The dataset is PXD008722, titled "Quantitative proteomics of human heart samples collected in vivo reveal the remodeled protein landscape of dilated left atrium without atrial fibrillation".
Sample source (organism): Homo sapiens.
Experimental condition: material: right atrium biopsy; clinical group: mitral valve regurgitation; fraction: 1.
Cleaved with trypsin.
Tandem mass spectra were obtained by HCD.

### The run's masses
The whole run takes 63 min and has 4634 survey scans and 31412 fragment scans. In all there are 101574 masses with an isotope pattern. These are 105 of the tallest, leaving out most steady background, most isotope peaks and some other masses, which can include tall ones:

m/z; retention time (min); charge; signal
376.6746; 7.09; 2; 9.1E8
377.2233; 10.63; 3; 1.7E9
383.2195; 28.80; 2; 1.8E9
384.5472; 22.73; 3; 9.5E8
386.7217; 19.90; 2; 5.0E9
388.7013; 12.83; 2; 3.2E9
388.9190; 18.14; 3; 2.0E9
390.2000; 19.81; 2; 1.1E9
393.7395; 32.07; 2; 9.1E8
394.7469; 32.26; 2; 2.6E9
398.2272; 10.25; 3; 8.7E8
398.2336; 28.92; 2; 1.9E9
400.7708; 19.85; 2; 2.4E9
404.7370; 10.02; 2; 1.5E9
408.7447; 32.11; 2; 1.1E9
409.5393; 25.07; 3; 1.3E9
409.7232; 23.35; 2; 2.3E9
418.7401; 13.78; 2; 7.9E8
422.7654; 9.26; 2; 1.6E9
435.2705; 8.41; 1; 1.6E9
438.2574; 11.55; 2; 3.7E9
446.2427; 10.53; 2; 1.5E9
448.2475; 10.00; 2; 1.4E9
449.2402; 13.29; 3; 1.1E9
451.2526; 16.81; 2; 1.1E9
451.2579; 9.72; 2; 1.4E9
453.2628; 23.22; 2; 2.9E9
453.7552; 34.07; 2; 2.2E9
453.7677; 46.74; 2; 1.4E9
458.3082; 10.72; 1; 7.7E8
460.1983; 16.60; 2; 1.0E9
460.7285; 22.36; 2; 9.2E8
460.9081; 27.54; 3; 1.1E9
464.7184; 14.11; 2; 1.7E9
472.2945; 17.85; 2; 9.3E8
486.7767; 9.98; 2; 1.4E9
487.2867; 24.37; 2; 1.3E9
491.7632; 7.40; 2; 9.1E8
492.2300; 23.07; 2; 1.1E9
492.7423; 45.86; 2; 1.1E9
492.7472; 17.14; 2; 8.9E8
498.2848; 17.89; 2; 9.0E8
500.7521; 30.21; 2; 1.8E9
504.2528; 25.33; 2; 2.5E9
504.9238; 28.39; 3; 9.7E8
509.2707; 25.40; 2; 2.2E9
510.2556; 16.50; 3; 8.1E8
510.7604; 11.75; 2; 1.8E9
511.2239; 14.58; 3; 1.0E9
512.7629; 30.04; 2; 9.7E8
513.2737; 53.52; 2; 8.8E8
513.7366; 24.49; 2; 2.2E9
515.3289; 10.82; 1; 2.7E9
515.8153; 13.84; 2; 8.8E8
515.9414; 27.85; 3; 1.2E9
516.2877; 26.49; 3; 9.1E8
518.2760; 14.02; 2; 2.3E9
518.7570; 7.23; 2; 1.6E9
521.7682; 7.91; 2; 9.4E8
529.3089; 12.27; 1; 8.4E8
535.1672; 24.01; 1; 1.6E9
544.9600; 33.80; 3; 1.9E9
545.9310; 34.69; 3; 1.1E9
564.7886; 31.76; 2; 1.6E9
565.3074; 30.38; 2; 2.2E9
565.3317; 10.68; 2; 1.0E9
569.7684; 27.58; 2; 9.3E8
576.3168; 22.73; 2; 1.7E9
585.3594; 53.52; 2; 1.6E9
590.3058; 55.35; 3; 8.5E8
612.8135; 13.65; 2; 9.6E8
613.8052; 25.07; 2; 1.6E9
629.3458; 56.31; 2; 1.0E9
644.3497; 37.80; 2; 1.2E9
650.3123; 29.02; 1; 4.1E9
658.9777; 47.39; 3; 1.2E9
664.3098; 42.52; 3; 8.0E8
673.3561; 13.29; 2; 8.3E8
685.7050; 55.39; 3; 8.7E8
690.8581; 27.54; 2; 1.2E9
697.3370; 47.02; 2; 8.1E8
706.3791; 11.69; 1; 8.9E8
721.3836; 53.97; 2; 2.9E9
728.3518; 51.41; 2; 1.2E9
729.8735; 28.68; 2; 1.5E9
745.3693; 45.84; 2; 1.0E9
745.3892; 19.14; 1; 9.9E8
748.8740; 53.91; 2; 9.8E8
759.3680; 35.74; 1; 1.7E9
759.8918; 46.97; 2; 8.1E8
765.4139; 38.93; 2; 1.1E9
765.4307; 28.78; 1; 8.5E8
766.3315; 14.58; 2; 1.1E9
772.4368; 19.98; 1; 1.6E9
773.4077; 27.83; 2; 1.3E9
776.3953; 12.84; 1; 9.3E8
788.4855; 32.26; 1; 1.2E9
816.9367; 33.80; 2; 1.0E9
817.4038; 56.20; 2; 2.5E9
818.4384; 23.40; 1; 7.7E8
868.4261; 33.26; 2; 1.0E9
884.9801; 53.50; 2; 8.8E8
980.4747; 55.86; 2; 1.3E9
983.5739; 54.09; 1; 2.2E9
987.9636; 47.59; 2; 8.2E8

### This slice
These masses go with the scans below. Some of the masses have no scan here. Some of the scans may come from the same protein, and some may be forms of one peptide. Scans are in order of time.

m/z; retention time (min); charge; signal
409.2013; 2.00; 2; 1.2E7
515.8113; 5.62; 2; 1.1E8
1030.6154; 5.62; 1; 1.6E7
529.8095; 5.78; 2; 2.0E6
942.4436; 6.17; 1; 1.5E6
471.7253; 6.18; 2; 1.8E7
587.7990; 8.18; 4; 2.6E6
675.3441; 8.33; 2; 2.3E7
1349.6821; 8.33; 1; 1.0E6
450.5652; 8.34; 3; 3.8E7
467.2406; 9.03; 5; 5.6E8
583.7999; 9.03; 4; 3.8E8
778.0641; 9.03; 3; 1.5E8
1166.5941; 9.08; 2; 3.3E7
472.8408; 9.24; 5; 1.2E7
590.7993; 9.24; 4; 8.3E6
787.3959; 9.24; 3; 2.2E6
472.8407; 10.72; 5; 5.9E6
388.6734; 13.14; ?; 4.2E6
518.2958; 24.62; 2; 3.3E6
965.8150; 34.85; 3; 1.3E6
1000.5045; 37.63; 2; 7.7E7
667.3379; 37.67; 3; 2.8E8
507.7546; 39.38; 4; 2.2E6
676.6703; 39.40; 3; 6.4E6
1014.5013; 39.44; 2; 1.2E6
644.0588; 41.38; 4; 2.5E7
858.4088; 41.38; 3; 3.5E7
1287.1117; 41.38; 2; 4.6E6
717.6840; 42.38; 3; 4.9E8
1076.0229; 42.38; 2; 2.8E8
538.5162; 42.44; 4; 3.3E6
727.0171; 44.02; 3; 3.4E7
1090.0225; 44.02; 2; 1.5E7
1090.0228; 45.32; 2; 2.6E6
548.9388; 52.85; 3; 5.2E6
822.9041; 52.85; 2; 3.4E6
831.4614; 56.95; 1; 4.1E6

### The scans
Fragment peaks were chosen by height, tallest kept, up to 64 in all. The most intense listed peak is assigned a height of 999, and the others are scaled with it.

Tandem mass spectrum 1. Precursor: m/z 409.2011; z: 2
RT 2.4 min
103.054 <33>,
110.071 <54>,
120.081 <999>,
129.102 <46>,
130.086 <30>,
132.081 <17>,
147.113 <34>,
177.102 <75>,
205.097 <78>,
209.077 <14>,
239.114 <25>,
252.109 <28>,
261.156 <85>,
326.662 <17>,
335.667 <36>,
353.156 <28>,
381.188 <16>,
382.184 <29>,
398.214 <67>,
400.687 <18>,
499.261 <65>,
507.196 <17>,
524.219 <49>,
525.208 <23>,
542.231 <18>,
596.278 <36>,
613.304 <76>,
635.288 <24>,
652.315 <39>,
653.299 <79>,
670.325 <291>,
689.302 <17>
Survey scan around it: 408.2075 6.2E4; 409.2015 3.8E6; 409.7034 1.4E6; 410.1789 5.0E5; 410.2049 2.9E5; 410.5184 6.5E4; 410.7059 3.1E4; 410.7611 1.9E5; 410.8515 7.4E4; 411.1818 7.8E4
Rank 1: FGNTHNK 99%
Protein: Creatine kinase M-type (CKM, P06732)
Marked peaks:
y1+: 147.113
y2+: 261.156
y3+: 398.214
y4+: 499.261
y5+: 613.304
y6+: 670.325
y6++: 335.667
b2+: 205.097
y1-H2O+: 129.102
y1-NH3+: 130.086
y3-NH3+: 381.188
y5-NH3+: 596.278
y6-H2O+: 652.315
y6-NH3+: 653.299
y6-H2O++: 326.662
a2+: 177.102
p-NH3++: 400.687
internal-TH: 239.114
internal-HN: 252.109
internal-NTH: 353.156
immonium H: 110.071
immonium F: 120.081

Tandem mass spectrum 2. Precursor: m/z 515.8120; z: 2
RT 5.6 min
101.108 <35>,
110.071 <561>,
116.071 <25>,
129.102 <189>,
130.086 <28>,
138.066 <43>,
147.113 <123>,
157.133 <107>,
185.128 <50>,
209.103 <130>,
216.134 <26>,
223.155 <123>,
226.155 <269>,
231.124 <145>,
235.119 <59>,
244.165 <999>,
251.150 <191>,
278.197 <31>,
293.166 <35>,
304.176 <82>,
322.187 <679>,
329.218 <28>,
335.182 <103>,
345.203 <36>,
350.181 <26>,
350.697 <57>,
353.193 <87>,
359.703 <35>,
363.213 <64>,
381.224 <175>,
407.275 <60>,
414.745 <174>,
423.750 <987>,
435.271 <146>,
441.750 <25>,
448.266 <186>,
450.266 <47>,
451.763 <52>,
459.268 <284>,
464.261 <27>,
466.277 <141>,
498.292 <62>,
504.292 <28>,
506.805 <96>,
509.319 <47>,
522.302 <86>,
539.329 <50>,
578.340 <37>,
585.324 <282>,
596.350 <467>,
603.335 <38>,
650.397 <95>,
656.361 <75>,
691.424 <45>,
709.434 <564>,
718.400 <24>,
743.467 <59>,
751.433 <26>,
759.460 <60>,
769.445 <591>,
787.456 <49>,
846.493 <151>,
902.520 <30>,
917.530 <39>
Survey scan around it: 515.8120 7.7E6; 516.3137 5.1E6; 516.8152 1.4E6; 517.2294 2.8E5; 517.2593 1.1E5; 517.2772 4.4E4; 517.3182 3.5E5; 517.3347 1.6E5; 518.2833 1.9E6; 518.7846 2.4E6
Rank 1: LAHLSKHPK 99%
Protein: Creatine kinase M-type (CKM, P06732)
Marked peaks:
y1+: 147.113
y2+: 244.165
y3+: 381.224
y4+: 509.319
y5+: 596.350
y6+: 709.434
y7+: 846.493
y7++: 423.750
y8+: 917.530
y8++: 459.268
b2+: 185.128
b3+: 322.187
b4+: 435.271
b5+: 522.302
b6+: 650.397
b7+: 787.456
y1-H2O+: 129.102
y1-NH3+: 130.086
y2-H2O+: 226.155
y3-H2O+: 363.213
y5-H2O+: 578.340
y6-H2O+: 691.424
y7-H2O++: 414.745
y8-H2O++: 450.266
b3-H2O+: 304.176
b5-H2O+: 504.292
b7-H2O+: 769.445
a2+: 157.133
a4+: 407.275
a7+: 759.460
p-H2O++: 506.805
internal-AH: 209.103
internal-SK: 216.134
internal-HL-CO: 223.155
internal-HP: 235.119
internal-HL: 251.150
internal-LSK: 329.218
internal-SKH-H2O: 335.182
internal-SKH: 353.193
internal-HLSK: 466.277
immonium K: 101.108
immonium H: 110.071

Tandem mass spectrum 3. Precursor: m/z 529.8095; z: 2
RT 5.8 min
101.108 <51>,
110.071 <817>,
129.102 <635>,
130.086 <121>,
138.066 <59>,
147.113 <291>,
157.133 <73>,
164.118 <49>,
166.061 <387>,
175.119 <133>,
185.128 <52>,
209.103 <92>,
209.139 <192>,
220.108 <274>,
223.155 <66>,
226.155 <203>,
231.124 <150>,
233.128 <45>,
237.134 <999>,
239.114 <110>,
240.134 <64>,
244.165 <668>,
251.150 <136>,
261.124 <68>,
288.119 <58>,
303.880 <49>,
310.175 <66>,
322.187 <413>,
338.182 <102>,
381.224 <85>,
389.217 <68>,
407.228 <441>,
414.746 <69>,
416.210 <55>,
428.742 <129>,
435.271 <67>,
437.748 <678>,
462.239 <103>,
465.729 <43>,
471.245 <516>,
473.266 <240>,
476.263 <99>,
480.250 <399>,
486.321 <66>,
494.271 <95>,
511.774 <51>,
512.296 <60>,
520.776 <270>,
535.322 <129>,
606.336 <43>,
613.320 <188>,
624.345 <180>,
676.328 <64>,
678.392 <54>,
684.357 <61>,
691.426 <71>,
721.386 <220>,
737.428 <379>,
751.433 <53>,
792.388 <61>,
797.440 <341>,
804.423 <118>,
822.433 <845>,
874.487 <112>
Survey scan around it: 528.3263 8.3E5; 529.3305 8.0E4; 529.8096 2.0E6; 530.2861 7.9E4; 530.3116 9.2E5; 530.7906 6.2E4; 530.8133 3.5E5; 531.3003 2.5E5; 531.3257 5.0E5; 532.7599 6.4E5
Against scan 2, this peptide measures about 27.99 Da heavier. Recurring here: scan 2's b2+, b3+, b4+, y1+, y2+ and y3+. Moved by the same mass, divided by the ion's charge: that scan's b6+ to 678.392, y5+ to 624.345, y6+ to 737.428, y7+ to 874.487, y7++ to 437.748.
Rank 1: LAHLS[Formyl]KHPK 90%
Protein: Creatine kinase M-type (CKM, P06732)
Marked peaks:
y1+: 147.113
y2+: 244.165
y3+: 381.224
y5+: 624.345
y6+: 737.428
y7+: 874.487
y7++: 437.748
y8++: 473.266
b2+: 185.128
b3+: 322.187
b4+: 435.271
b6+: 678.392
y1-H2O+: 129.102
y1-NH3+: 130.086
y2-H2O+: 226.155
y5-H2O+: 606.336
y7-H2O++: 428.742
b7-H2O+: 797.440
a2+: 157.133
internal-HLS[Formyl]K: 494.271
immonium K: 101.108
immonium H: 110.071

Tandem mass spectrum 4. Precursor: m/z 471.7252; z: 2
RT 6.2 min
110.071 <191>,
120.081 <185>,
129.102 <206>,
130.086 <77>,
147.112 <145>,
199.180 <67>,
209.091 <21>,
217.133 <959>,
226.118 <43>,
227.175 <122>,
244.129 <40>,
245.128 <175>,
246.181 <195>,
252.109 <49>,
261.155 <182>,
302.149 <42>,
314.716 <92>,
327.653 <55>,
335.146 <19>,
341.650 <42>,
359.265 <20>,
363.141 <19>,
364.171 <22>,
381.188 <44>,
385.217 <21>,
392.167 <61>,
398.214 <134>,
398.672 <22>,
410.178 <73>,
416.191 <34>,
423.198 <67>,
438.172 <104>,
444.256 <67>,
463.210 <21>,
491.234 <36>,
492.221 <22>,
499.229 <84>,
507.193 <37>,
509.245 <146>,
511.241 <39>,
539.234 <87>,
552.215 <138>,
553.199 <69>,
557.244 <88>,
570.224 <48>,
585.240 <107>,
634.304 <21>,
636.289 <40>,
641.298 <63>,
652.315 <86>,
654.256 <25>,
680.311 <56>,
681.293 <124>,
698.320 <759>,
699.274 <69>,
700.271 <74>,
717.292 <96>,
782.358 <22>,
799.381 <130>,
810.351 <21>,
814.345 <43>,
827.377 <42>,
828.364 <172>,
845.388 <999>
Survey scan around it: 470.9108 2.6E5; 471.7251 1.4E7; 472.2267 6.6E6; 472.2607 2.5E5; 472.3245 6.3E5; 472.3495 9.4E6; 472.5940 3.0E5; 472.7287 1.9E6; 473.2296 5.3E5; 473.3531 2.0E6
Relative to scan 1, the neutral mass is about 125.05 Da heavier. Recurring here: that scan's y1+, y2+ and y3+.
Rank 1: PFGNT[Formyl]HNK 90%
Protein: Creatine kinase M-type (CKM, P06732)
Marked peaks:
y1+: 147.112
y2+: 261.155
y3+: 398.214
y5+: 641.298
y6+: 698.320
y7+: 845.388
y7++: 423.198
b2+: 245.128
b3+: 302.149
b4+: 416.191
b6++: 341.650
b7++: 398.672
y1-H2O+: 129.102
y1-NH3+: 130.086
y2-NH3+: 244.129
y3-NH3+: 381.188
y4-H2O+: 509.245
y6-H2O+: 680.311
y6-NH3+: 681.293
y7-H2O+: 827.377
y7-NH3+: 828.364
a2+: 217.133
p-NH3++: 463.210
internal-HN: 252.109
internal-GNT[Formyl]H: 438.172
immonium H: 110.071
immonium F: 120.081

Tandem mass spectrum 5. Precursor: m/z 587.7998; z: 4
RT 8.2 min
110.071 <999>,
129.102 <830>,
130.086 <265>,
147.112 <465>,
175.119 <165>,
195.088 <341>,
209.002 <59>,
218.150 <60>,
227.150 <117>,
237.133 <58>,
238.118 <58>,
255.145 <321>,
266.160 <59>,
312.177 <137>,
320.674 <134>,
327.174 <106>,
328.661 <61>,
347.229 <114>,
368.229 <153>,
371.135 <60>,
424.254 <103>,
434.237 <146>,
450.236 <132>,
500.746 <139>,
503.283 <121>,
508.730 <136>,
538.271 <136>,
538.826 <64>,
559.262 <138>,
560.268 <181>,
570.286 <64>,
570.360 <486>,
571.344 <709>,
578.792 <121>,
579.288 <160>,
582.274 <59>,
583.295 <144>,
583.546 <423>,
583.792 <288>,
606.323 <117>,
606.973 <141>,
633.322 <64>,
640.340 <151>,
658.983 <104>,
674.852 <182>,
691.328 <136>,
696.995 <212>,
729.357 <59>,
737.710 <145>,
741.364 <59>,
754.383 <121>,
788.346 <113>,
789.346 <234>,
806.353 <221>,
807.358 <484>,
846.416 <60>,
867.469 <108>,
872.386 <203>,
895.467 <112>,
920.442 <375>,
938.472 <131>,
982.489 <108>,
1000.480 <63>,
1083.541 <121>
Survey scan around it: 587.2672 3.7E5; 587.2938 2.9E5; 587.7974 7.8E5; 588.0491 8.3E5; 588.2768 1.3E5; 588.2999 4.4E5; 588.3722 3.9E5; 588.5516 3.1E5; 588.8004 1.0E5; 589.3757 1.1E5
Rank 1: no confident match

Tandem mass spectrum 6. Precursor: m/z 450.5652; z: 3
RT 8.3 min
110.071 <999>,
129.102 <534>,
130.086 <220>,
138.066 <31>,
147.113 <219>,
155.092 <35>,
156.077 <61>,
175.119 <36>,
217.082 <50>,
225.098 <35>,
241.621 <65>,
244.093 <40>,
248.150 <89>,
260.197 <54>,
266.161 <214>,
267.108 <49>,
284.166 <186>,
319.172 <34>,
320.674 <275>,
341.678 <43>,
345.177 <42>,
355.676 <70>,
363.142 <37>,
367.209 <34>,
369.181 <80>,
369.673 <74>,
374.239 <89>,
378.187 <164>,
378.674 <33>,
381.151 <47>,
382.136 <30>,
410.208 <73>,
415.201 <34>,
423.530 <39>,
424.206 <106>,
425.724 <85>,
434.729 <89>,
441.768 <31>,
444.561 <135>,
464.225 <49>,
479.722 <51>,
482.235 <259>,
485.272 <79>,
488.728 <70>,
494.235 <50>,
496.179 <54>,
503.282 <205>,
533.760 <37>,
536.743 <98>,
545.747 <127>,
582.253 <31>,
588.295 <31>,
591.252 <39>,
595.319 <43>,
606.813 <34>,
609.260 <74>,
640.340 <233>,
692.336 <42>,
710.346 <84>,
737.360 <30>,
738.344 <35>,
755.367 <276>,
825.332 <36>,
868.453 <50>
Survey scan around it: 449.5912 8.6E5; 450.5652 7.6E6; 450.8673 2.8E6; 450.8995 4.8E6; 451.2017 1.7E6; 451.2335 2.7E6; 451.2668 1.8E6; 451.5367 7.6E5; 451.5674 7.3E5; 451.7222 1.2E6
Rank 1: HKTDLN[Deamidated]HENLK 99%
Protein: Creatine kinase M-type (CKM, P06732)
Marked peaks:
y1+: 147.113
y2+: 260.197
y3+: 374.239
y4+: 503.282
y5+: 640.340
y5++: 320.674
y6+: 755.367
y6++: 378.187
y7+: 868.453
y7++: 434.729
y10++: 606.813
b2+: 266.161
b3+: 367.209
b4+: 482.235
b4++: 241.621
b5+: 595.319
b6+: 710.346
b6++: 355.676
b7++: 424.206
b8++: 488.728
b9++: 545.747
y1-H2O+: 129.102
y1-NH3+: 130.086
y4-H2O+: 485.272
y6-H2O+: 737.360
y6-NH3+: 738.344
y6-H2O++: 369.181
y6-NH3++: 369.673
y7-H2O++: 425.724
y9-H2O++: 533.760
b2-H2O+: 248.150
b4-H2O+: 464.225
b6-H2O+: 692.336
b7-H2O++: 415.201
b8-H2O++: 479.722
b9-H2O++: 536.743
p-H2O+++: 444.561
internal-TD: 217.082
internal-EN: 244.093
internal-HE: 267.108
internal-KTD: 345.177
internal-HEN-H2O: 363.142
internal-HEN: 381.151
internal-N[Deamidated]HE: 382.136
internal-HENL: 494.235
internal-N[Deamidated]HEN: 496.179
immonium H: 110.071

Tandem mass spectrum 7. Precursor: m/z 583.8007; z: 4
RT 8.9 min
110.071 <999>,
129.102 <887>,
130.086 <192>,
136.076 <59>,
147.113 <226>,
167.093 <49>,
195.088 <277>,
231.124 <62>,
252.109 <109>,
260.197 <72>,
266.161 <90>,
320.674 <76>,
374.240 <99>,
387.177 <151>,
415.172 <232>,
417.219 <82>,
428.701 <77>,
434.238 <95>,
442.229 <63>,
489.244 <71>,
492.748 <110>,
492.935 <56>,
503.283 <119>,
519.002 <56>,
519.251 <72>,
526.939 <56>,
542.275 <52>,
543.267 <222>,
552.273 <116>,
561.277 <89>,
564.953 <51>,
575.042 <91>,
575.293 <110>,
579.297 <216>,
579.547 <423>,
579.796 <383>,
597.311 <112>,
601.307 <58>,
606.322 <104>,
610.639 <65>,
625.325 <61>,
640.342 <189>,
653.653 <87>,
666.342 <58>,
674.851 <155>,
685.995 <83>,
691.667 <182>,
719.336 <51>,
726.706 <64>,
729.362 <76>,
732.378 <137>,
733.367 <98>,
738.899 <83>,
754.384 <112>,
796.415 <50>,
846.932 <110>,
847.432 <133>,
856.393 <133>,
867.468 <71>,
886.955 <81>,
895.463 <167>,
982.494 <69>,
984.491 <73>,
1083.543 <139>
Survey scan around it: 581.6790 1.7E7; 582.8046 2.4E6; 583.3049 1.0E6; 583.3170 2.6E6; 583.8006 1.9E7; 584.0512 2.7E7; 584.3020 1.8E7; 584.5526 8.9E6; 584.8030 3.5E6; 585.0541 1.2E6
Relative to scan 6, the neutral mass is about 982.50 Da heavier. Shared peaks include that scan's y1+, y2+, y3+, y4+, y5+ and y5++. Moved by the same mass, divided by the ion's charge: that scan's b6++ to 846.932 (b15++ here).
Rank 1: HGGYKPTDKHKTDLNHENLK 99%
Protein: Creatine kinase M-type (CKM, P06732)
Marked peaks:
y1+: 147.113
y2+: 260.197
y3+: 374.240
y4+: 503.283
y5+: 640.342
y5++: 320.674
y6+: 754.384
y7+: 867.468
y7++: 434.238
y8+: 982.494
y9+: 1083.543
y9++: 542.275
y10++: 606.322
y11++: 674.851
y12++: 738.899
y12+++: 492.935
y13++: 796.415
y15++: 895.463
y15+++: 597.311
y19+++: 732.378
b2+: 195.088
b3+: 252.109
b4+: 415.172
b5+: 543.267
b8+: 856.393
b8++: 428.701
b9+: 984.491
b9++: 492.748
b10++: 561.277
b11++: 625.325
b11+++: 417.219
b13++: 733.367
b13+++: 489.244
b14+++: 526.939
b15++: 846.932
b15+++: 564.953
b16+++: 610.639
b17+++: 653.653
b18+++: 691.667
b19+++: 729.362
y1-H2O+: 129.102
y1-NH3+: 130.086
y11-NH3++: 666.342
y15-NH3++: 886.955
b10-H2O++: 552.273
a2+: 167.093
a4+: 387.177
p-H2O++++: 579.297
p-NH3++++: 579.547
internal-KH: 266.161
internal-KPTD: 442.229
immonium H: 110.071
immonium Y: 136.076
p-NH3++++ isotope: 579.796
b15++ isotope: 847.432

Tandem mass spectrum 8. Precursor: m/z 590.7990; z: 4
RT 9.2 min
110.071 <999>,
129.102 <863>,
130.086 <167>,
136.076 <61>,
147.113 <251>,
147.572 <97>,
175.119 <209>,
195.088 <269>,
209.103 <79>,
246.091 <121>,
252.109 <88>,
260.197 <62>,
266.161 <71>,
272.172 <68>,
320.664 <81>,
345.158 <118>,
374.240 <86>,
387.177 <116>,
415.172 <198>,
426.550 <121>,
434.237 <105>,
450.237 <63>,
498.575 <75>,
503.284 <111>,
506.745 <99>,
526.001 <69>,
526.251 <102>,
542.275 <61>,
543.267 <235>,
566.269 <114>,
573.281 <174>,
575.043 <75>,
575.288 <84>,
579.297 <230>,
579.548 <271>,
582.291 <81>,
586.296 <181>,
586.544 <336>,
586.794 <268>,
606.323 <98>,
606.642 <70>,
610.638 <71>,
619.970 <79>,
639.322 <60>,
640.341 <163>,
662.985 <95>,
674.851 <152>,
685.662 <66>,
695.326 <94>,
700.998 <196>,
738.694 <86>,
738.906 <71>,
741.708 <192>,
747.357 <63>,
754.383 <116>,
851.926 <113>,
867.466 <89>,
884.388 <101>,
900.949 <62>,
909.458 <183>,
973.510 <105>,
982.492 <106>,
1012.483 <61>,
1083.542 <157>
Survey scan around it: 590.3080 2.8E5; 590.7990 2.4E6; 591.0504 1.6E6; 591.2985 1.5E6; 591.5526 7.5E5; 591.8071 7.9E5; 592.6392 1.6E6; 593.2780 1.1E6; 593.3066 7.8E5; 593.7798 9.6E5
Relative to scan 7, this peptide measures about 27.99 Da heavier. The peaks in common include that scan's y7+, y7++, y8+, y9+, y9++, y10++, y11++ and y12++. Shifted by that mass, divided by the ion's charge: scan 7's b8+ to 884.388, b9+ to 1012.483, b9++ to 506.745, b11++ to 639.322, b11+++ to 426.550.
Rank 1: HGGYKPT[Formyl]DKHKTDLNHENLK 85%; or other 15%
Protein: Creatine kinase M-type (CKM, P06732)
Marked peaks:
y1+: 147.113
y2+: 260.197
y3+: 374.240
y4+: 503.284
y5+: 640.341
y6+: 754.383
y7+: 867.466
y7++: 434.237
y8+: 982.492
y9+: 1083.542
y9++: 542.275
y10++: 606.323
y11++: 674.851
y11+++: 450.237
y12++: 738.906
y15++: 909.458
y15+++: 606.642
y16++: 973.510
y19+++: 741.708
b2+: 195.088
b3+: 252.109
b4+: 415.172
b5+: 543.267
b6++: 320.664
b8+: 884.388
b9+: 1012.483
b9++: 506.745
b11++: 639.322
b11+++: 426.550
b13++: 747.357
b13+++: 498.575
b16+++: 619.970
b17+++: 662.985
b18+++: 700.998
b19+++: 738.694
y1-H2O+: 129.102
y1-NH3+: 130.086
y15-NH3++: 900.949
b10-H2O++: 566.269
a4+: 387.177
p-H2O++++: 586.296
p-NH3++++: 586.544
internal-KH: 266.161
immonium H: 110.071
immonium Y: 136.076
p-NH3++++ isotope: 586.794

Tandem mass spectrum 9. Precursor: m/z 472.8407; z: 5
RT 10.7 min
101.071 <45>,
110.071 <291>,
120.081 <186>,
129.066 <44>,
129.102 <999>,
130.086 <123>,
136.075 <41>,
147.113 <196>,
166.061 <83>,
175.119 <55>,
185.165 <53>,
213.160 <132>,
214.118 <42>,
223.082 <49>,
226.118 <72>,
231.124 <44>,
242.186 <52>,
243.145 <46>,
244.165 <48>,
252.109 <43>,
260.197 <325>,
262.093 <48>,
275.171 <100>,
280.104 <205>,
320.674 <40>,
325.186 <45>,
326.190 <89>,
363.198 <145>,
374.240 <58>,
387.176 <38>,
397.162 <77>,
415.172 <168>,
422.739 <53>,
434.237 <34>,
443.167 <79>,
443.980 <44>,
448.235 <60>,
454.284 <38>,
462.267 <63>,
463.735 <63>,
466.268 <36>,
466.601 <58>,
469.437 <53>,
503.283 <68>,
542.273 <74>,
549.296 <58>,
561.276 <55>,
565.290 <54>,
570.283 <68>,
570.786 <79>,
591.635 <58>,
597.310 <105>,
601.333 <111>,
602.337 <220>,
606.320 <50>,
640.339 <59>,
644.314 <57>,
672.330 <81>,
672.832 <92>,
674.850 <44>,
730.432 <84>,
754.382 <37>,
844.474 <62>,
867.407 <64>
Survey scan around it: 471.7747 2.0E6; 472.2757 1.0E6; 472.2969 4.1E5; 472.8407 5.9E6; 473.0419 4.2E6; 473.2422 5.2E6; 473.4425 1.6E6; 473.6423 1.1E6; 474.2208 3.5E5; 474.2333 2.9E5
The same neutral mass as scan 8, at another charge. A modification may sit on another residue here, which would move the fragments between the two sites. The peaks in common include scan 8's y3+, y4+, y5+, y6+, y7++, y9++, y10++ and y11++.
Rank 1: [Formyl]-HGGYKPTDKHKTDLNHENLK 85%; or other 15%
Protein: Creatine kinase M-type (CKM, P06732)
Marked peaks:
y1+: 147.113
y2+: 260.197
y3+: 374.240
y4+: 503.283
y5+: 640.339
y5++: 320.674
y5+++: 214.118
y6+: 754.382
y7++: 434.237
y9++: 542.273
y10++: 606.320
y11++: 674.850
y15+++: 597.310
b1+: 166.061
b2+: 223.082
b3+: 280.104
b4+: 443.167
y1-H2O+: 129.102
y1-NH3+: 130.086
y2-H2O+: 242.186
b3-H2O+: 262.093
a3+: 252.109
a4+: 415.172
p-NH3^5: 469.437
immonium H: 110.071
immonium Y: 136.075

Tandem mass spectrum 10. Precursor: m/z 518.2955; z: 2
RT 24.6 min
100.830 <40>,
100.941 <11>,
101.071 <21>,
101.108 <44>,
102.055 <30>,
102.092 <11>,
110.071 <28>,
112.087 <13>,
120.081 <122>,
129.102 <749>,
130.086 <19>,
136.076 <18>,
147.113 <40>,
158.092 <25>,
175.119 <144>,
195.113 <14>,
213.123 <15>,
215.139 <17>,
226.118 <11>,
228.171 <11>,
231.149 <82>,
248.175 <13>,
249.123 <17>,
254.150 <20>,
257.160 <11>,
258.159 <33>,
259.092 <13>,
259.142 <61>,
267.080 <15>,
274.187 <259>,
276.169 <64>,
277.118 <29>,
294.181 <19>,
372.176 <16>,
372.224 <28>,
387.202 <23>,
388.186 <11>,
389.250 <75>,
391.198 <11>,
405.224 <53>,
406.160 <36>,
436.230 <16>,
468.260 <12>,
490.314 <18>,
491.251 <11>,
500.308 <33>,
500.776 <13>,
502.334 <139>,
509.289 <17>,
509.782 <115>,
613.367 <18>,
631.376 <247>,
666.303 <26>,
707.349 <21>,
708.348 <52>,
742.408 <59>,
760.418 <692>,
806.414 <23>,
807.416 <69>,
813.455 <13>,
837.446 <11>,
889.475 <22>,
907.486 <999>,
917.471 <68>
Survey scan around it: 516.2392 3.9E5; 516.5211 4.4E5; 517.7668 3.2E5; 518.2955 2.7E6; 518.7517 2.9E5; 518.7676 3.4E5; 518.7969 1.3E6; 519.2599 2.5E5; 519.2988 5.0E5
Rank 1: KFEEILTR 99%
Protein: Creatine kinase M-type (CKM, P06732)
Marked peaks:
y1+: 175.119
y3+: 389.250
y4+: 502.334
y5+: 631.376
y7+: 907.486
b2+: 276.169
b6+: 760.418
y1-NH3+: 158.092
y3-NH3+: 372.224
y5-H2O+: 613.367
y7-H2O+: 889.475
b2-H2O+: 258.159
b2-NH3+: 259.142
b3-H2O+: 387.202
b3-NH3+: 388.186
b6-H2O+: 742.408
a1+: 101.108
a2+: 248.175
p-H2O++: 509.289
p-NH3++: 509.782
internal-LT: 215.139
internal-FE-CO: 249.123
internal-EE: 259.092
internal-FE: 277.118
internal-EEI: 372.176
internal-FEE: 406.160
immonium E: 102.055
immonium R-NH3: 112.087
immonium F: 120.081

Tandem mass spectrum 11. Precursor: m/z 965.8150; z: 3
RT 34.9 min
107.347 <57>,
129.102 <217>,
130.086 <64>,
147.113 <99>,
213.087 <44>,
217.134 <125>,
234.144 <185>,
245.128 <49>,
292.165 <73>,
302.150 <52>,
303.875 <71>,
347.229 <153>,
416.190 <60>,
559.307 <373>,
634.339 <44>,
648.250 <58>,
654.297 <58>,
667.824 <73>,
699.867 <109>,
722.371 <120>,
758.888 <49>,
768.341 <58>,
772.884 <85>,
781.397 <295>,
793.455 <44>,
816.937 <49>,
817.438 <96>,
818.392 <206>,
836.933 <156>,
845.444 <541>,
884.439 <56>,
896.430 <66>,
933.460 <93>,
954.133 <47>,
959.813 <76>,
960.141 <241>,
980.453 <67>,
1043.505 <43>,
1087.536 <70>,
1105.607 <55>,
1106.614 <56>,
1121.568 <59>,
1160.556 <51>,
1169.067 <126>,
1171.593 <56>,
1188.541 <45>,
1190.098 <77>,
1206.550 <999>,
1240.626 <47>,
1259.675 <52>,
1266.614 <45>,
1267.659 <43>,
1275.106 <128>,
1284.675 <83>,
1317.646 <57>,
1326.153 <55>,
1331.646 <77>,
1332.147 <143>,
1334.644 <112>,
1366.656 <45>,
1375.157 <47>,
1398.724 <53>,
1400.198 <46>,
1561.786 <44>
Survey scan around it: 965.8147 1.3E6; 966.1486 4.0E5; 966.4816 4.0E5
Against scan 4, this peptide measures about 1952.99 Da heavier. Recurring here: that scan's b2+, b3+, b4+ and y1+. Shifted by that mass, divided by the ion's charge: that scan's b7++ to 1375.157 (b23++ here).
Rank 1: PFGNTHNKFKLNYKPEEEYPDLSK 99%
Protein: Creatine kinase M-type (CKM, P06732)
Marked peaks:
y1+: 147.113
y2+: 234.144
y3+: 347.229
y5+: 559.307
y6+: 722.371
y8+: 980.453
y10+: 1206.550
y11+: 1334.644
y11++: 667.824
y18++: 1121.568
y19++: 1190.098
y20++: 1240.626
y22++: 1326.153
y22+++: 884.439
y23+++: 933.460
b2+: 245.128
b3+: 302.150
b4+: 416.190
b6+: 654.297
b7+: 768.341
b8+: 896.430
b9+: 1043.505
b10+: 1171.593
b11+: 1284.675
b12+: 1398.724
b12++: 699.867
b13+: 1561.786
b13++: 781.397
b14++: 845.444
b18++: 1087.536
b19++: 1169.067
b21++: 1275.106
b22++: 1331.646
b23++: 1375.157
y1-H2O+: 129.102
y1-NH3+: 130.086
y10-H2O+: 1188.541
b11-NH3+: 1267.659
b13-NH3++: 772.884
b14-NH3++: 836.933
b19-NH3++: 1160.556
b23-NH3++: 1366.656
a2+: 217.134
p-H2O+++: 959.813
p-NH3+++: 960.141
internal-PD: 213.087
internal-YK: 292.165
internal-PEEEY: 648.250
b22++ isotope: 1332.147

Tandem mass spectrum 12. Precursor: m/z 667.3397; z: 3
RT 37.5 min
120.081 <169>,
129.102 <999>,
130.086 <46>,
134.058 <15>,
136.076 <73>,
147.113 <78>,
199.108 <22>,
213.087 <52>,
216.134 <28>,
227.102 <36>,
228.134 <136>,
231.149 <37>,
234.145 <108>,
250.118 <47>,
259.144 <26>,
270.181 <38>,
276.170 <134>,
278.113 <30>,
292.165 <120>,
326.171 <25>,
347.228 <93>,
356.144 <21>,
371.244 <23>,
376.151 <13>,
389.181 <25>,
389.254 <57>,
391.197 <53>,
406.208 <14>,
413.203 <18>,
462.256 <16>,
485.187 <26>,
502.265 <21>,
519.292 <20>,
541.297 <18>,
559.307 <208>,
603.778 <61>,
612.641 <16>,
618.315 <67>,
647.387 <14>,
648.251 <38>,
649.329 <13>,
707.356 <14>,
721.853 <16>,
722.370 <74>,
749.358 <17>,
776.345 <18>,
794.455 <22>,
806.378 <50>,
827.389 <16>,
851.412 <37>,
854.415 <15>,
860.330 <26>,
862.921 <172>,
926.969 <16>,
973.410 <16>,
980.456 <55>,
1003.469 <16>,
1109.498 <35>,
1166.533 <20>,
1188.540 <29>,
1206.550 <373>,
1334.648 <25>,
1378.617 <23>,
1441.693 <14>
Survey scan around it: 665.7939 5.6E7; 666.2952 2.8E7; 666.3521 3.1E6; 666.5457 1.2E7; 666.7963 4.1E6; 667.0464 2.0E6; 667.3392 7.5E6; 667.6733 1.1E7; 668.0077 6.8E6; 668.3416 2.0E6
Against scan 11, the neutral mass is about 895.43 Da lighter. Recurring here: scan 11's y1+, y2+, y3+, y5+, y6+, y8+, y10+ and y11+. Moved by the same mass, divided by the ion's charge: scan 11's b10+ to 276.170 (b2+ here), b11+ to 389.254 (b3+ here), b21++ to 827.389 (b13++ here).
Rank 1: FKLNYKPEEEYPDLSK 99%
Protein: Creatine kinase M-type (CKM, P06732)
Marked peaks:
y1+: 147.113
y2+: 234.145
y3+: 347.228
y4+: 462.256
y5+: 559.307
y6+: 722.370
y7+: 851.412
y8+: 980.456
y9+: 1109.498
y10+: 1206.550
y10++: 603.778
y11+: 1334.648
y12++: 749.358
y13++: 806.378
y14++: 862.921
y15++: 926.969
y15+++: 618.315
b2+: 276.170
b3+: 389.254
b6+: 794.455
b11+: 1441.693
b13++: 827.389
y1-H2O+: 129.102
y1-NH3+: 130.086
y2-H2O+: 216.134
y5-H2O+: 541.297
y10-H2O+: 1188.540
y14-NH3++: 854.415
b2-NH3+: 259.144
b3-H2O+: 371.244
b5-NH3+: 649.329
b8-NH3++: 502.265
internal-PE-CO: 199.108
internal-PD: 213.087
internal-PE: 227.102
internal-LN: 228.134
internal-NY-CO: 250.118
internal-NY: 278.113
internal-YK: 292.165
internal-PDL: 326.171
internal-PEE: 356.144
internal-YPD: 376.151
internal-LNY: 391.197
internal-NYK: 406.208
internal-PDLS: 413.203
internal-PEEE: 485.187
internal-KLNY: 519.292
internal-PEEEY: 648.251
immonium F: 120.081
immonium Y: 136.076

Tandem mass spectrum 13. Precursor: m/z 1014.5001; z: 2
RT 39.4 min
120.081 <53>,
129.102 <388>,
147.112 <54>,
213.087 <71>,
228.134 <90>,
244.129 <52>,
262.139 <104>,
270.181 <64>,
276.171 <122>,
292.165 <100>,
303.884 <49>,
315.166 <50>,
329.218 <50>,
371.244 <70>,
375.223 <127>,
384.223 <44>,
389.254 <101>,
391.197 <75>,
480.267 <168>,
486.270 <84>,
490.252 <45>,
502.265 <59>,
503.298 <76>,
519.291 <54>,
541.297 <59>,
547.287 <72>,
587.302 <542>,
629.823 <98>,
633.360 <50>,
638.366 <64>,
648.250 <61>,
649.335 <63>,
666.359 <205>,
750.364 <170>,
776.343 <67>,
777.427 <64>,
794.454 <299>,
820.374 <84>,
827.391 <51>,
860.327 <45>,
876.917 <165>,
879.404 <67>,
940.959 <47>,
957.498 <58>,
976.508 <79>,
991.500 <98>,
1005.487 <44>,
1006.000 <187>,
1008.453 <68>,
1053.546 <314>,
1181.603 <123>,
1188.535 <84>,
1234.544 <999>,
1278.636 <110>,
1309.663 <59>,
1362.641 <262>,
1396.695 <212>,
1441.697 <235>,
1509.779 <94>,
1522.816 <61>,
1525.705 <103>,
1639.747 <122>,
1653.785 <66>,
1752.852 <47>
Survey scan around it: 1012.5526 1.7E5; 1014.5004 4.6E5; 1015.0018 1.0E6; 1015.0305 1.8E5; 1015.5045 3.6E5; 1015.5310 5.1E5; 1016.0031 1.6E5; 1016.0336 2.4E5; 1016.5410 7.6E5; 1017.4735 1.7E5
Against scan 12, this peptide measures about 27.99 Da heavier. The peaks in common include scan 12's b2+, b3+, b6+, b11+, b13++ and y1+. Moved by the same mass: that scan's y2+ to 262.139, y3+ to 375.223, y4+ to 490.252, y5+ to 587.302, y6+ to 750.364.
Rank 1: FKLNYKPEEEYPDLS[Formyl]K 90%
Protein: Creatine kinase M-type (CKM, P06732)
Marked peaks:
y1+: 147.112
y2+: 262.139
y3+: 375.223
y4+: 490.252
y5+: 587.302
y6+: 750.364
y7+: 879.404
y8+: 1008.453
y10+: 1234.544
y11+: 1362.641
y12+: 1525.705
y13+: 1639.747
y13++: 820.374
y14++: 876.917
y15++: 940.959
b2+: 276.171
b3+: 389.254
b4+: 503.298
b5+: 666.359
b6+: 794.454
b10+: 1278.636
b11+: 1441.697
b13+: 1653.785
b13++: 827.391
y1-H2O+: 129.102
y2-H2O+: 244.129
b3-H2O+: 371.244
b4-NH3+: 486.270
b5-NH3+: 649.335
b6-NH3+: 777.427
b8-NH3++: 502.265
a5+: 638.366
p-H2O++: 1005.487
internal-PD: 213.087
internal-LN: 228.134
internal-YK: 292.165
internal-LNY: 391.197
internal-KLNY: 519.291
internal-PEEEY: 648.250
immonium F: 120.081

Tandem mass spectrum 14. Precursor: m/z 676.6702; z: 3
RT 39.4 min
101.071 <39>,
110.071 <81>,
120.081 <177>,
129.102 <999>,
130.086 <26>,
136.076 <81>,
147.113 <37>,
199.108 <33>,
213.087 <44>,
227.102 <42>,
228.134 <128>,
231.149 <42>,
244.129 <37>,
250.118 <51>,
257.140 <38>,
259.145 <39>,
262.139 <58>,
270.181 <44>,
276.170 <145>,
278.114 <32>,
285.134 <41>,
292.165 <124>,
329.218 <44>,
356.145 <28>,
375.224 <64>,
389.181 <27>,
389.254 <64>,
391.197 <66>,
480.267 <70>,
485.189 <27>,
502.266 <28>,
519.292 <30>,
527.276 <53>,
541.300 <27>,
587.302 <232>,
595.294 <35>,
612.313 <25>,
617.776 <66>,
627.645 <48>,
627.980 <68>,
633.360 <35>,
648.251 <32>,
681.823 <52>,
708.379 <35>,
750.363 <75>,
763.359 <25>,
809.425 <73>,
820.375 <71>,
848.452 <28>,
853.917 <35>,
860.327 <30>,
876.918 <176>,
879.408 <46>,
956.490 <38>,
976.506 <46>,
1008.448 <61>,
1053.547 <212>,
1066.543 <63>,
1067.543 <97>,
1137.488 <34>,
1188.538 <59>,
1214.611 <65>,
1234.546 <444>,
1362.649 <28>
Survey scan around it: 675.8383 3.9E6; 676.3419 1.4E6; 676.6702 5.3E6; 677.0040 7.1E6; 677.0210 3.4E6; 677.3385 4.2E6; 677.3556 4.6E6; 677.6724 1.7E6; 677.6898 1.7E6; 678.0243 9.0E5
The same neutral mass as scan 13, at another charge and at about the same time. Shared peaks include scan 13's y5+, y6+, y7+, y8+, y10+, y11+, y13++ and y14++.
Rank 1: FKLNYKPEEEYPDLS[Formyl]K 90%
Protein: Creatine kinase M-type (CKM, P06732)
Marked peaks:
y1+: 147.113
y2+: 262.139
y3+: 375.224
y5+: 587.302
y6+: 750.363
y7+: 879.408
y8+: 1008.448
y9+: 1137.488
y10+: 1234.546
y10++: 617.776
y11+: 1362.649
y11++: 681.823
y12++: 763.359
y13++: 820.375
y14++: 876.918
y15+++: 627.645
b2+: 276.170
b3+: 389.254
y1-H2O+: 129.102
y1-NH3+: 130.086
y2-H2O+: 244.129
b2-NH3+: 259.145
b8-NH3++: 502.266
internal-PEE: 356.145
internal-LNY: 391.197
internal-PEEE: 485.189
internal-KLNY: 519.292
internal-PEEEY: 648.251
immonium F: 120.081
immonium Y: 136.076
y15+++ isotope: 627.980

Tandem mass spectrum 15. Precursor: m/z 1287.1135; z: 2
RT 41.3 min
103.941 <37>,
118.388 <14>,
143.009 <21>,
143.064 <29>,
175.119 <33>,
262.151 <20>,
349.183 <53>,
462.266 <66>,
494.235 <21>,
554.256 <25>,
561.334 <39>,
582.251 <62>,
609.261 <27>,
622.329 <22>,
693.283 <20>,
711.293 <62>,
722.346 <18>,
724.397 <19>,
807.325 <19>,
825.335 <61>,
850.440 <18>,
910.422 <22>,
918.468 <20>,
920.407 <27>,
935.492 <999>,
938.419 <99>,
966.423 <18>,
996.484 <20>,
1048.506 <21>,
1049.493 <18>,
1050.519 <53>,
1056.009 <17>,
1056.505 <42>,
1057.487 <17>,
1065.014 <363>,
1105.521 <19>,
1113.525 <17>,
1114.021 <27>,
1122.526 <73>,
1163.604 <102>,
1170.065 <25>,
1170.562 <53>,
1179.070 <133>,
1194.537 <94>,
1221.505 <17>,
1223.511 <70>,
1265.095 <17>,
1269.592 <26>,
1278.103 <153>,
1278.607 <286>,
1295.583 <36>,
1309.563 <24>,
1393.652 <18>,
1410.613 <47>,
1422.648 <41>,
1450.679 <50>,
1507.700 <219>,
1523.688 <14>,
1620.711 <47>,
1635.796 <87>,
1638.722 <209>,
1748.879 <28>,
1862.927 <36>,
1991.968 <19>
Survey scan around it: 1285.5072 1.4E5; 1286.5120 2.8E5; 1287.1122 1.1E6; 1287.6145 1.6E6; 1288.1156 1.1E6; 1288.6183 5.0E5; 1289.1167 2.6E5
Rank 1: TDLN[Deamidated]HENLKGGDDLDPNYVLSSR 99%
Protein: Creatine kinase M-type (CKM, P06732)
Marked peaks:
y1+: 175.119
y2+: 262.151
y3+: 349.183
y4+: 462.266
y5+: 561.334
y6+: 724.397
y8+: 935.492
y9+: 1050.519
y10+: 1163.604
y12+: 1393.652
y13+: 1450.679
y14+: 1507.700
y15+: 1635.796
y16+: 1748.879
y17+: 1862.927
y18+: 1991.968
y18++: 996.484
y19++: 1065.014
y20++: 1122.526
y21++: 1179.070
b5+: 582.251
b6+: 711.293
b7+: 825.335
b8+: 938.419
b12+: 1295.583
b13+: 1410.613
b14+: 1523.688
b15+: 1638.722
y8-NH3+: 918.468
y19-H2O++: 1056.009
y19-NH3++: 1056.505
y20-H2O++: 1113.525
y20-NH3++: 1114.021
y21-H2O++: 1170.065
y21-NH3++: 1170.562
b6-H2O+: 693.283
b7-H2O+: 807.325
b8-H2O+: 920.407
b9-H2O+: 1048.506
b9-NH3+: 1049.493
b10-H2O+: 1105.521
b15-H2O+: 1620.711
a5+: 554.256
a8+: 910.422
p-H2O++: 1278.103
internal-HENL: 494.235
p-H2O++ isotope: 1278.607

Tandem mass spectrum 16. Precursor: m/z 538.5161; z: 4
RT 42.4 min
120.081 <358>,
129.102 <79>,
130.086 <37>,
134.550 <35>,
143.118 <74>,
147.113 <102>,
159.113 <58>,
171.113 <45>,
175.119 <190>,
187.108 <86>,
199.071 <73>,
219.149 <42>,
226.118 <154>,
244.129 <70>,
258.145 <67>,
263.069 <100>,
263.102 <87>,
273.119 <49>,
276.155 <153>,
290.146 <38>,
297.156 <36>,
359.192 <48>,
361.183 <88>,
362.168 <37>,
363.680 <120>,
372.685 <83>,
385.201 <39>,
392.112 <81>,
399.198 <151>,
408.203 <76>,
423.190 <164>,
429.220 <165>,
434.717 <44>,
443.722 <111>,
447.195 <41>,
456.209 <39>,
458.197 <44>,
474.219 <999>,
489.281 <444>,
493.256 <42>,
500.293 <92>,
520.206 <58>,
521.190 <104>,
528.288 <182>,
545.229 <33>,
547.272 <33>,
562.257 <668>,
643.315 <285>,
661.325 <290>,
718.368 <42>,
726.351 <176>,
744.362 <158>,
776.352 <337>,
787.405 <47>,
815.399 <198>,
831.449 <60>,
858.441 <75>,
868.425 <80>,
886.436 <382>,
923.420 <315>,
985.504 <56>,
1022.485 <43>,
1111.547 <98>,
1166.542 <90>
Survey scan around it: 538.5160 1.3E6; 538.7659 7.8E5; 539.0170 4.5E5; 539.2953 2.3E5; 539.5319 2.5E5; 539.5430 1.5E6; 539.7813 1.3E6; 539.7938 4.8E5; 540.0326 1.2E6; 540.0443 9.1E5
Rank 1: RGTGGVDTAAVGSVFDVSNADR 99%
Protein: Creatine kinase M-type (CKM, P06732)
Marked peaks:
y1+: 175.119
y2+: 290.146
y3+: 361.183
y5+: 562.257
y6+: 661.325
y7+: 776.352
y8+: 923.420
y9+: 1022.485
y11+: 1166.542
b5+: 429.220
b6+: 528.288
b7+: 643.315
b8+: 744.362
b8++: 372.685
b9+: 815.399
b9++: 408.203
b10+: 886.436
b10++: 443.722
b11+: 985.504
b11++: 493.256
y2-NH3+: 273.119
y4-NH3+: 458.197
y5-NH3+: 545.229
b8-H2O+: 726.351
b8-H2O++: 363.680
b9-H2O++: 399.198
b10-H2O+: 868.425
b10-H2O++: 434.717
b13-H2O+: 1111.547
a6+: 500.293
a9+: 787.405
a10+: 858.441
internal-AV-CO: 143.118
internal-SV-CO: 159.113
internal-AV: 171.113
internal-SV: 187.108
internal-TAA-H2O: 226.118
internal-TAA: 244.129
internal-FD: 263.102
internal-VFD: 362.168
immonium F: 120.081

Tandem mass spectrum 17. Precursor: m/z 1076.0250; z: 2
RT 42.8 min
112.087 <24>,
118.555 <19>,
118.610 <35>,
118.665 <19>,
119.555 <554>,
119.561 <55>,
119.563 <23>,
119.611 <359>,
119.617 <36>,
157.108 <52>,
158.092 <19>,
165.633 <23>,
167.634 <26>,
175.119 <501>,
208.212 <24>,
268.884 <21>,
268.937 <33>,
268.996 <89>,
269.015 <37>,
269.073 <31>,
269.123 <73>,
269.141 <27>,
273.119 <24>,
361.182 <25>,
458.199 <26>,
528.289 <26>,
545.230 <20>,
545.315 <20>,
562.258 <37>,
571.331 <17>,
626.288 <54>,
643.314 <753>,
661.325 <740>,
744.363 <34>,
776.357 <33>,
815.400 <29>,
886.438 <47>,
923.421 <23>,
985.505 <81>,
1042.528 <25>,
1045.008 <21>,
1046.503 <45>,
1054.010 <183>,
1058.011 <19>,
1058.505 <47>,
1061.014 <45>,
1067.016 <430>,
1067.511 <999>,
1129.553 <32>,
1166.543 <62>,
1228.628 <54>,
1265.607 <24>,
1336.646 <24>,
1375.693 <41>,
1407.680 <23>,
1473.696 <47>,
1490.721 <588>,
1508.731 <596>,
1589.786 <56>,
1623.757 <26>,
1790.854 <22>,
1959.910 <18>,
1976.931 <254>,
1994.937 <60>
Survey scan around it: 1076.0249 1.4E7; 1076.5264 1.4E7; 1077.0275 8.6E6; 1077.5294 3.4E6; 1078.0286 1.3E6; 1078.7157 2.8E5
The same neutral mass as scan 16, in a different charge state and at about the same time. Recurring here: scan 16's b11+, y1+, y3+, y5+, y6+, y7+, y8+ and y11+.
Rank 1: RGTGGVDTAAVGSVFDVSNADR 99%
Protein: Creatine kinase M-type (CKM, P06732)
Marked peaks:
y1+: 175.119
y3+: 361.182
y5+: 562.258
y6+: 661.325
y7+: 776.357
y8+: 923.421
y11+: 1166.543
y12+: 1265.607
y13+: 1336.646
y14+: 1407.680
y15+: 1508.731
y16+: 1623.757
y21+: 1994.937
b6+: 528.289
b7+: 643.314
b8+: 744.363
b9+: 815.400
b10+: 886.438
b11+: 985.505
b12+: 1042.528
b13+: 1129.553
b14+: 1228.628
b15+: 1375.693
b16+: 1490.721
b17+: 1589.786
b19+: 1790.854
b21+: 1976.931
y1-H2O+: 157.108
y1-NH3+: 158.092
y2-NH3+: 273.119
y4-NH3+: 458.199
y5-NH3+: 545.230
b7-NH3+: 626.288
b16-NH3+: 1473.696
b21-NH3+: 1959.910
p-H2O++: 1067.016
p-NH3++: 1067.511
immonium R-NH3: 112.087

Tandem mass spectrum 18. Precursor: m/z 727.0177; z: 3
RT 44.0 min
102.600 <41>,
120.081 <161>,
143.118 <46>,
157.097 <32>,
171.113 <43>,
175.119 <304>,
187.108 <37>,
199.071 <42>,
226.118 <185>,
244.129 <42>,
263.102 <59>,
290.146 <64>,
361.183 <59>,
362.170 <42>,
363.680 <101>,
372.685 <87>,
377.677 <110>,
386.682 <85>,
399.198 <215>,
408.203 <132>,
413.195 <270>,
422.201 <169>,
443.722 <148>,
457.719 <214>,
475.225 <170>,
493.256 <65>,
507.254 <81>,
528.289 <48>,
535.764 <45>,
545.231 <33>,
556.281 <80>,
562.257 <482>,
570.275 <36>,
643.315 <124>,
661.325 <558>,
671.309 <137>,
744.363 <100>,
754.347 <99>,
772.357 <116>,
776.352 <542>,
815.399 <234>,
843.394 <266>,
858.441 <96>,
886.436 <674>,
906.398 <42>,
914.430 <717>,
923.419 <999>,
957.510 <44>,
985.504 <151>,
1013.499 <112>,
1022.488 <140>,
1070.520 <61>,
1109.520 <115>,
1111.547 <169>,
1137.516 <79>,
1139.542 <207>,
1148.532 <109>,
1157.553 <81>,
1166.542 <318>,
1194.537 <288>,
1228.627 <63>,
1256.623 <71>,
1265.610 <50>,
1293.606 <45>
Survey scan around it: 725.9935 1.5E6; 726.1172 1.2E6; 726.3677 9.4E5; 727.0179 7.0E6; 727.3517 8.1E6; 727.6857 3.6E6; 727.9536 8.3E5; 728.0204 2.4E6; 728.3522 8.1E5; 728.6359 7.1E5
Rank 1: RGT[Formyl]GGVDTAAVGSVFDVSNADR 40%; or RGTGGVDT[Formyl]AAVGSVFDVSNADR 35%; or [Formyl]-RGTGGVDTAAVGSVFDVSNADR 10%; or other 15%
The site of the modification is ambiguous.
Protein: Creatine kinase M-type (CKM, P06732)
Marked peaks (first sequence):
y1+: 175.119
y2+: 290.146
y3+: 361.183
y4+: 475.225
y5+: 562.257
y6+: 661.325
y7+: 776.352
y8+: 923.419
y9+: 1022.488
y10+: 1109.520
y11+: 1166.542
y12+: 1265.610
b6+: 556.281
b7+: 671.309
b8+: 772.357
b8++: 386.682
b9+: 843.394
b9++: 422.201
b10+: 914.430
b10++: 457.719
b11+: 1013.499
b11++: 507.254
b12+: 1070.520
b12++: 535.764
b13+: 1157.553
b14+: 1256.623
y5-NH3+: 545.231
y6-H2O+: 643.315
y8-NH3+: 906.398
y11-H2O+: 1148.532
b8-H2O+: 754.347
b8-H2O++: 377.677
b9-H2O++: 413.195
b13-H2O+: 1139.542
b13-H2O++: 570.275
a6+: 528.289
a8+: 744.363
a9+: 815.399
a10+: 886.436
a11+: 985.504
a14+: 1228.627
internal-AV-CO: 143.118
internal-GV: 157.097
internal-AV: 171.113
internal-SV: 187.108
internal-TAA-H2O: 226.118
internal-TAA: 244.129
internal-FD: 263.102
internal-VFD: 362.170
immonium F: 120.081

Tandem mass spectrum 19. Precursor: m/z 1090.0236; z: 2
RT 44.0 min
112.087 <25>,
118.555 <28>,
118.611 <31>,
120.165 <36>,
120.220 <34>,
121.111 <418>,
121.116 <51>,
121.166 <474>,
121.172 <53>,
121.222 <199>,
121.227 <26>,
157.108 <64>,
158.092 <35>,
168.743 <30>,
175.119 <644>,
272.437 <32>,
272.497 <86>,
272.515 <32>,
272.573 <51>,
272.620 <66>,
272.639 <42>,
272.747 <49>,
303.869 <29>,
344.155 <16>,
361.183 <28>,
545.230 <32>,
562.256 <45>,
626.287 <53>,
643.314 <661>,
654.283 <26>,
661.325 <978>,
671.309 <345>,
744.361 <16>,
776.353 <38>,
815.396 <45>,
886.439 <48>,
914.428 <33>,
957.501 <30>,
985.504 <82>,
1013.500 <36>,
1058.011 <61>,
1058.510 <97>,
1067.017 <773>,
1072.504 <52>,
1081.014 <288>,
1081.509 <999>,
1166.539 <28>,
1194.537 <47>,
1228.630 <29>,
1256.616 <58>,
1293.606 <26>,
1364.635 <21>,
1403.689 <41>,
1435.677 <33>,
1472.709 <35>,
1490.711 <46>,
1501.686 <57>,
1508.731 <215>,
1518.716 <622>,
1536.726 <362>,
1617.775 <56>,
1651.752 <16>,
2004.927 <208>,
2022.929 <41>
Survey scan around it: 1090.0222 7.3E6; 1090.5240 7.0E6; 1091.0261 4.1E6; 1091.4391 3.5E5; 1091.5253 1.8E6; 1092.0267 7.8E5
Relative to scan 17, the neutral mass is about 28.00 Da heavier. The peaks in common include that scan's b9+, b10+, b11+, y1+, y3+, y5+, y6+ and y7+. Moved by the same mass: that scan's b14+ to 1256.616, b15+ to 1403.689, b16+ to 1518.716, b17+ to 1617.775, b21+ to 2004.927.
Rank 1: RGTGGVDTAAVGS[Formyl]VFDVSNADR 85%; or other 15%
Protein: Creatine kinase M-type (CKM, P06732)
Marked peaks:
y1+: 175.119
y3+: 361.183
y5+: 562.256
y6+: 661.325
y7+: 776.353
y11+: 1194.537
y12+: 1293.606
y13+: 1364.635
y14+: 1435.677
y15+: 1536.726
y16+: 1651.752
y21+: 2022.929
b7+: 643.314
b8+: 744.361
b9+: 815.396
b10+: 886.439
b11+: 985.504
b14+: 1256.616
b15+: 1403.689
b16+: 1518.716
b17+: 1617.775
b21+: 2004.927
y1-H2O+: 157.108
y1-NH3+: 158.092
y3-NH3+: 344.155
y5-NH3+: 545.230
b7-NH3+: 626.287
b16-NH3+: 1501.686
a14+: 1228.630
a16+: 1490.711
p-H2O++: 1081.014
p-NH3++: 1081.509
immonium R-NH3: 112.087

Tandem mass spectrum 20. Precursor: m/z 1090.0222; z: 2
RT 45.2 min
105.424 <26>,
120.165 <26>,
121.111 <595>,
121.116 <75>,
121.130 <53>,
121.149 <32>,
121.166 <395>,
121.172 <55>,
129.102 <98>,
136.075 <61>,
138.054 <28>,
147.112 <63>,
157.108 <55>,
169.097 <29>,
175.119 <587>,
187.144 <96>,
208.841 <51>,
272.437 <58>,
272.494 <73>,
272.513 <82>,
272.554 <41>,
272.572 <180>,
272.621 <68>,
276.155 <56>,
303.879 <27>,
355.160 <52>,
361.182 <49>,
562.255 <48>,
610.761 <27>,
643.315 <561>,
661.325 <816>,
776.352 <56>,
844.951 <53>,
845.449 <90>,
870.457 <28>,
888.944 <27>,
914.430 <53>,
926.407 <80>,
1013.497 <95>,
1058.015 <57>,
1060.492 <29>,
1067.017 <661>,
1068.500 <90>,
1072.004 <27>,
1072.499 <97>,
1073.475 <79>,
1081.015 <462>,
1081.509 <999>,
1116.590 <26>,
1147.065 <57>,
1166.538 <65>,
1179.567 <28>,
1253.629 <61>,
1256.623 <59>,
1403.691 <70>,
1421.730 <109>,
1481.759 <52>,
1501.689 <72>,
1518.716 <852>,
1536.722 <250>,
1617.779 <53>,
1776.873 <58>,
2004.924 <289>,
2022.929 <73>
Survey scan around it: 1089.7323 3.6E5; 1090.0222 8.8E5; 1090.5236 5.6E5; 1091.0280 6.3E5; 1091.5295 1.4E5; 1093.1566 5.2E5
Rank 1: RGTGGVDT[Formyl]AAVGSVFDVSNADR 40%; or other 60%
Protein: Creatine kinase M-type (CKM, P06732), if the peptide is right
Marked peaks:
y1+: 175.119
y3+: 361.182
y5+: 562.255
y6+: 661.325
y7+: 776.352
y11+: 1166.538
y15+: 1536.722
y21+: 2022.929
b7+: 643.315
b10+: 914.430
b11+: 1013.497
b14+: 1256.623
b15+: 1403.691
b16+: 1518.716
b17+: 1617.779
b21+: 2004.924
y1-H2O+: 157.108
b16-NH3+: 1501.689
p-H2O++: 1081.015
p-NH3++: 1081.509

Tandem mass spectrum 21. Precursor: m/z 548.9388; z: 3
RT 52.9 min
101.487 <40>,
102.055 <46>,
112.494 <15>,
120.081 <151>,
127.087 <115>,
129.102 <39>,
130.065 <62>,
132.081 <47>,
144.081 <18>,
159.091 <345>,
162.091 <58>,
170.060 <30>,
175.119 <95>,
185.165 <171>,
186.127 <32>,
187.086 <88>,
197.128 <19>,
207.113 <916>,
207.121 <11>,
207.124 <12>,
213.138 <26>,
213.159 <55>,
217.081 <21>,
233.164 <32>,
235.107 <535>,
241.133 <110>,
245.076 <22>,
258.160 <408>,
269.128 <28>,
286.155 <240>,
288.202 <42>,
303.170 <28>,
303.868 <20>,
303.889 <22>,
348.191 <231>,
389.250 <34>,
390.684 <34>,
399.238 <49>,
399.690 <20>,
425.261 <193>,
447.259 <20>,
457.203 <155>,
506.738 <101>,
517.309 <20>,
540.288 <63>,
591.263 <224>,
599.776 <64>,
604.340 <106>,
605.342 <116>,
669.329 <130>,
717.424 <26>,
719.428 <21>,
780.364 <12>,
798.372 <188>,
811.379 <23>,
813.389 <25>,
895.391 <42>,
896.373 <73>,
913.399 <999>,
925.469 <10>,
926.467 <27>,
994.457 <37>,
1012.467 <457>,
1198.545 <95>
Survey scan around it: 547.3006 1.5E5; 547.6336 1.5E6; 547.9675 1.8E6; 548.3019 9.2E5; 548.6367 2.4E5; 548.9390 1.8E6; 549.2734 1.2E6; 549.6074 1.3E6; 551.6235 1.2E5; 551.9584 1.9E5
Rank 1: SFLVWVN[Deamidated]EEDHLR 99%
Protein: Creatine kinase M-type (CKM, P06732)
Marked peaks:
y1+: 175.119
y2+: 288.202
y3+: 425.261
y4+: 540.288
y5+: 669.329
y6+: 798.372
y6++: 399.690
y7+: 913.399
y7++: 457.203
y8+: 1012.467
y8++: 506.738
y9+: 1198.545
y9++: 599.776
b2+: 235.107
b3+: 348.191
b4+: 447.259
y6-H2O+: 780.364
y6-H2O++: 390.684
y7-H2O+: 895.391
y7-NH3+: 896.373
y8-H2O+: 994.457
y9-NH3++: 591.263
a2+: 207.113
internal-LV-CO: 185.165
internal-LV: 213.159
internal-N[Deamidated]E-CO: 217.081
internal-N[Deamidated]E: 245.076
internal-VW-CO: 258.160
internal-VW: 286.155
internal-LVW: 399.238
immonium E: 102.055
immonium F: 120.081
immonium W: 159.091

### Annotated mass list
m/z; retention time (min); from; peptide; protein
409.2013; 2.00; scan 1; FGNTHNK; CKM
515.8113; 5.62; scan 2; LAHLSKHPK; CKM
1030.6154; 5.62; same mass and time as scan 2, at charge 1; LAHLSKHPK; CKM
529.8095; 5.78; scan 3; LAHLS[Formyl]KHPK; CKM
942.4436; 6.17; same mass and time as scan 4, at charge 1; PFGNT[Formyl]HNK; CKM
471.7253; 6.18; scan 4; PFGNT[Formyl]HNK; CKM
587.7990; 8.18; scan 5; unknown; -
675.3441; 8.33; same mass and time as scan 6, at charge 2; HKTDLN[Deamidated]HENLK; CKM
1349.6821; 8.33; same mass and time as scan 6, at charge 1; HKTDLN[Deamidated]HENLK; CKM
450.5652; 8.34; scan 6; HKTDLN[Deamidated]HENLK; CKM
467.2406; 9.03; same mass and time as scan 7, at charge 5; HGGYKPTDKHKTDLNHENLK; CKM
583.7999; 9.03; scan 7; HGGYKPTDKHKTDLNHENLK; CKM
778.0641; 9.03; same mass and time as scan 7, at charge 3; HGGYKPTDKHKTDLNHENLK; CKM
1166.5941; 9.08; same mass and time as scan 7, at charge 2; HGGYKPTDKHKTDLNHENLK; CKM
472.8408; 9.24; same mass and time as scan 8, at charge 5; HGGYKPT[Formyl]DKHKTDLNHENLK; CKM
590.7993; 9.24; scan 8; HGGYKPT[Formyl]DKHKTDLNHENLK; CKM
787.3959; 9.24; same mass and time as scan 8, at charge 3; HGGYKPT[Formyl]DKHKTDLNHENLK; CKM
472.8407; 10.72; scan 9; [Formyl]-HGGYKPTDKHKTDLNHENLK; CKM
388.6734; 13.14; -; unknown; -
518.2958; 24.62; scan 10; KFEEILTR; CKM
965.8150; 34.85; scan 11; PFGNTHNKFKLNYKPEEEYPDLSK; CKM
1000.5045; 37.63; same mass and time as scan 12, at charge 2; FKLNYKPEEEYPDLSK; CKM
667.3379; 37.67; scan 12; FKLNYKPEEEYPDLSK; CKM
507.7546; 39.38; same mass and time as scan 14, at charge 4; FKLNYKPEEEYPDLS[Formyl]K; CKM
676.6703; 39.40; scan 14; FKLNYKPEEEYPDLS[Formyl]K; CKM
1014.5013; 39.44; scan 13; FKLNYKPEEEYPDLS[Formyl]K; CKM
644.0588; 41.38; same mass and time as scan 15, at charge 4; TDLN[Deamidated]HENLKGGDDLDPNYVLSSR; CKM
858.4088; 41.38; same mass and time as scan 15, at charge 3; TDLN[Deamidated]HENLKGGDDLDPNYVLSSR; CKM
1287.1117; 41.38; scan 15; TDLN[Deamidated]HENLKGGDDLDPNYVLSSR; CKM
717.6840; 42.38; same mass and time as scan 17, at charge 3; RGTGGVDTAAVGSVFDVSNADR; CKM
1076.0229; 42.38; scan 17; RGTGGVDTAAVGSVFDVSNADR; CKM
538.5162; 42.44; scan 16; RGTGGVDTAAVGSVFDVSNADR; CKM
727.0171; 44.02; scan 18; RGT[Formyl]GGVDTAAVGSVFDVSNADR (site uncertain); CKM
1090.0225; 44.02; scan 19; RGTGGVDTAAVGS[Formyl]VFDVSNADR; CKM
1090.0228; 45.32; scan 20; RGTGGVDT[Formyl]AAVGSVFDVSNADR (only a guess); CKM, if the peptide is right
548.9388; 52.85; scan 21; SFLVWVN[Deamidated]EEDHLR; CKM
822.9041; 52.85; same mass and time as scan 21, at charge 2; SFLVWVN[Deamidated]EEDHLR; CKM
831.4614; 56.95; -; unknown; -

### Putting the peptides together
- Scans 1, 2, 3, 4, 6, 7, 8, 9, 10, 11, 12, 13, 14, 15, 16, 17, 18, 19 and 21: 11 peptides of Creatine kinase M-type (CKM, P06732). These scans cover residues 2-25, 97-130, 224-236, 299-314 and 320-341 of its 381 residues. Scan 20 may belong here too.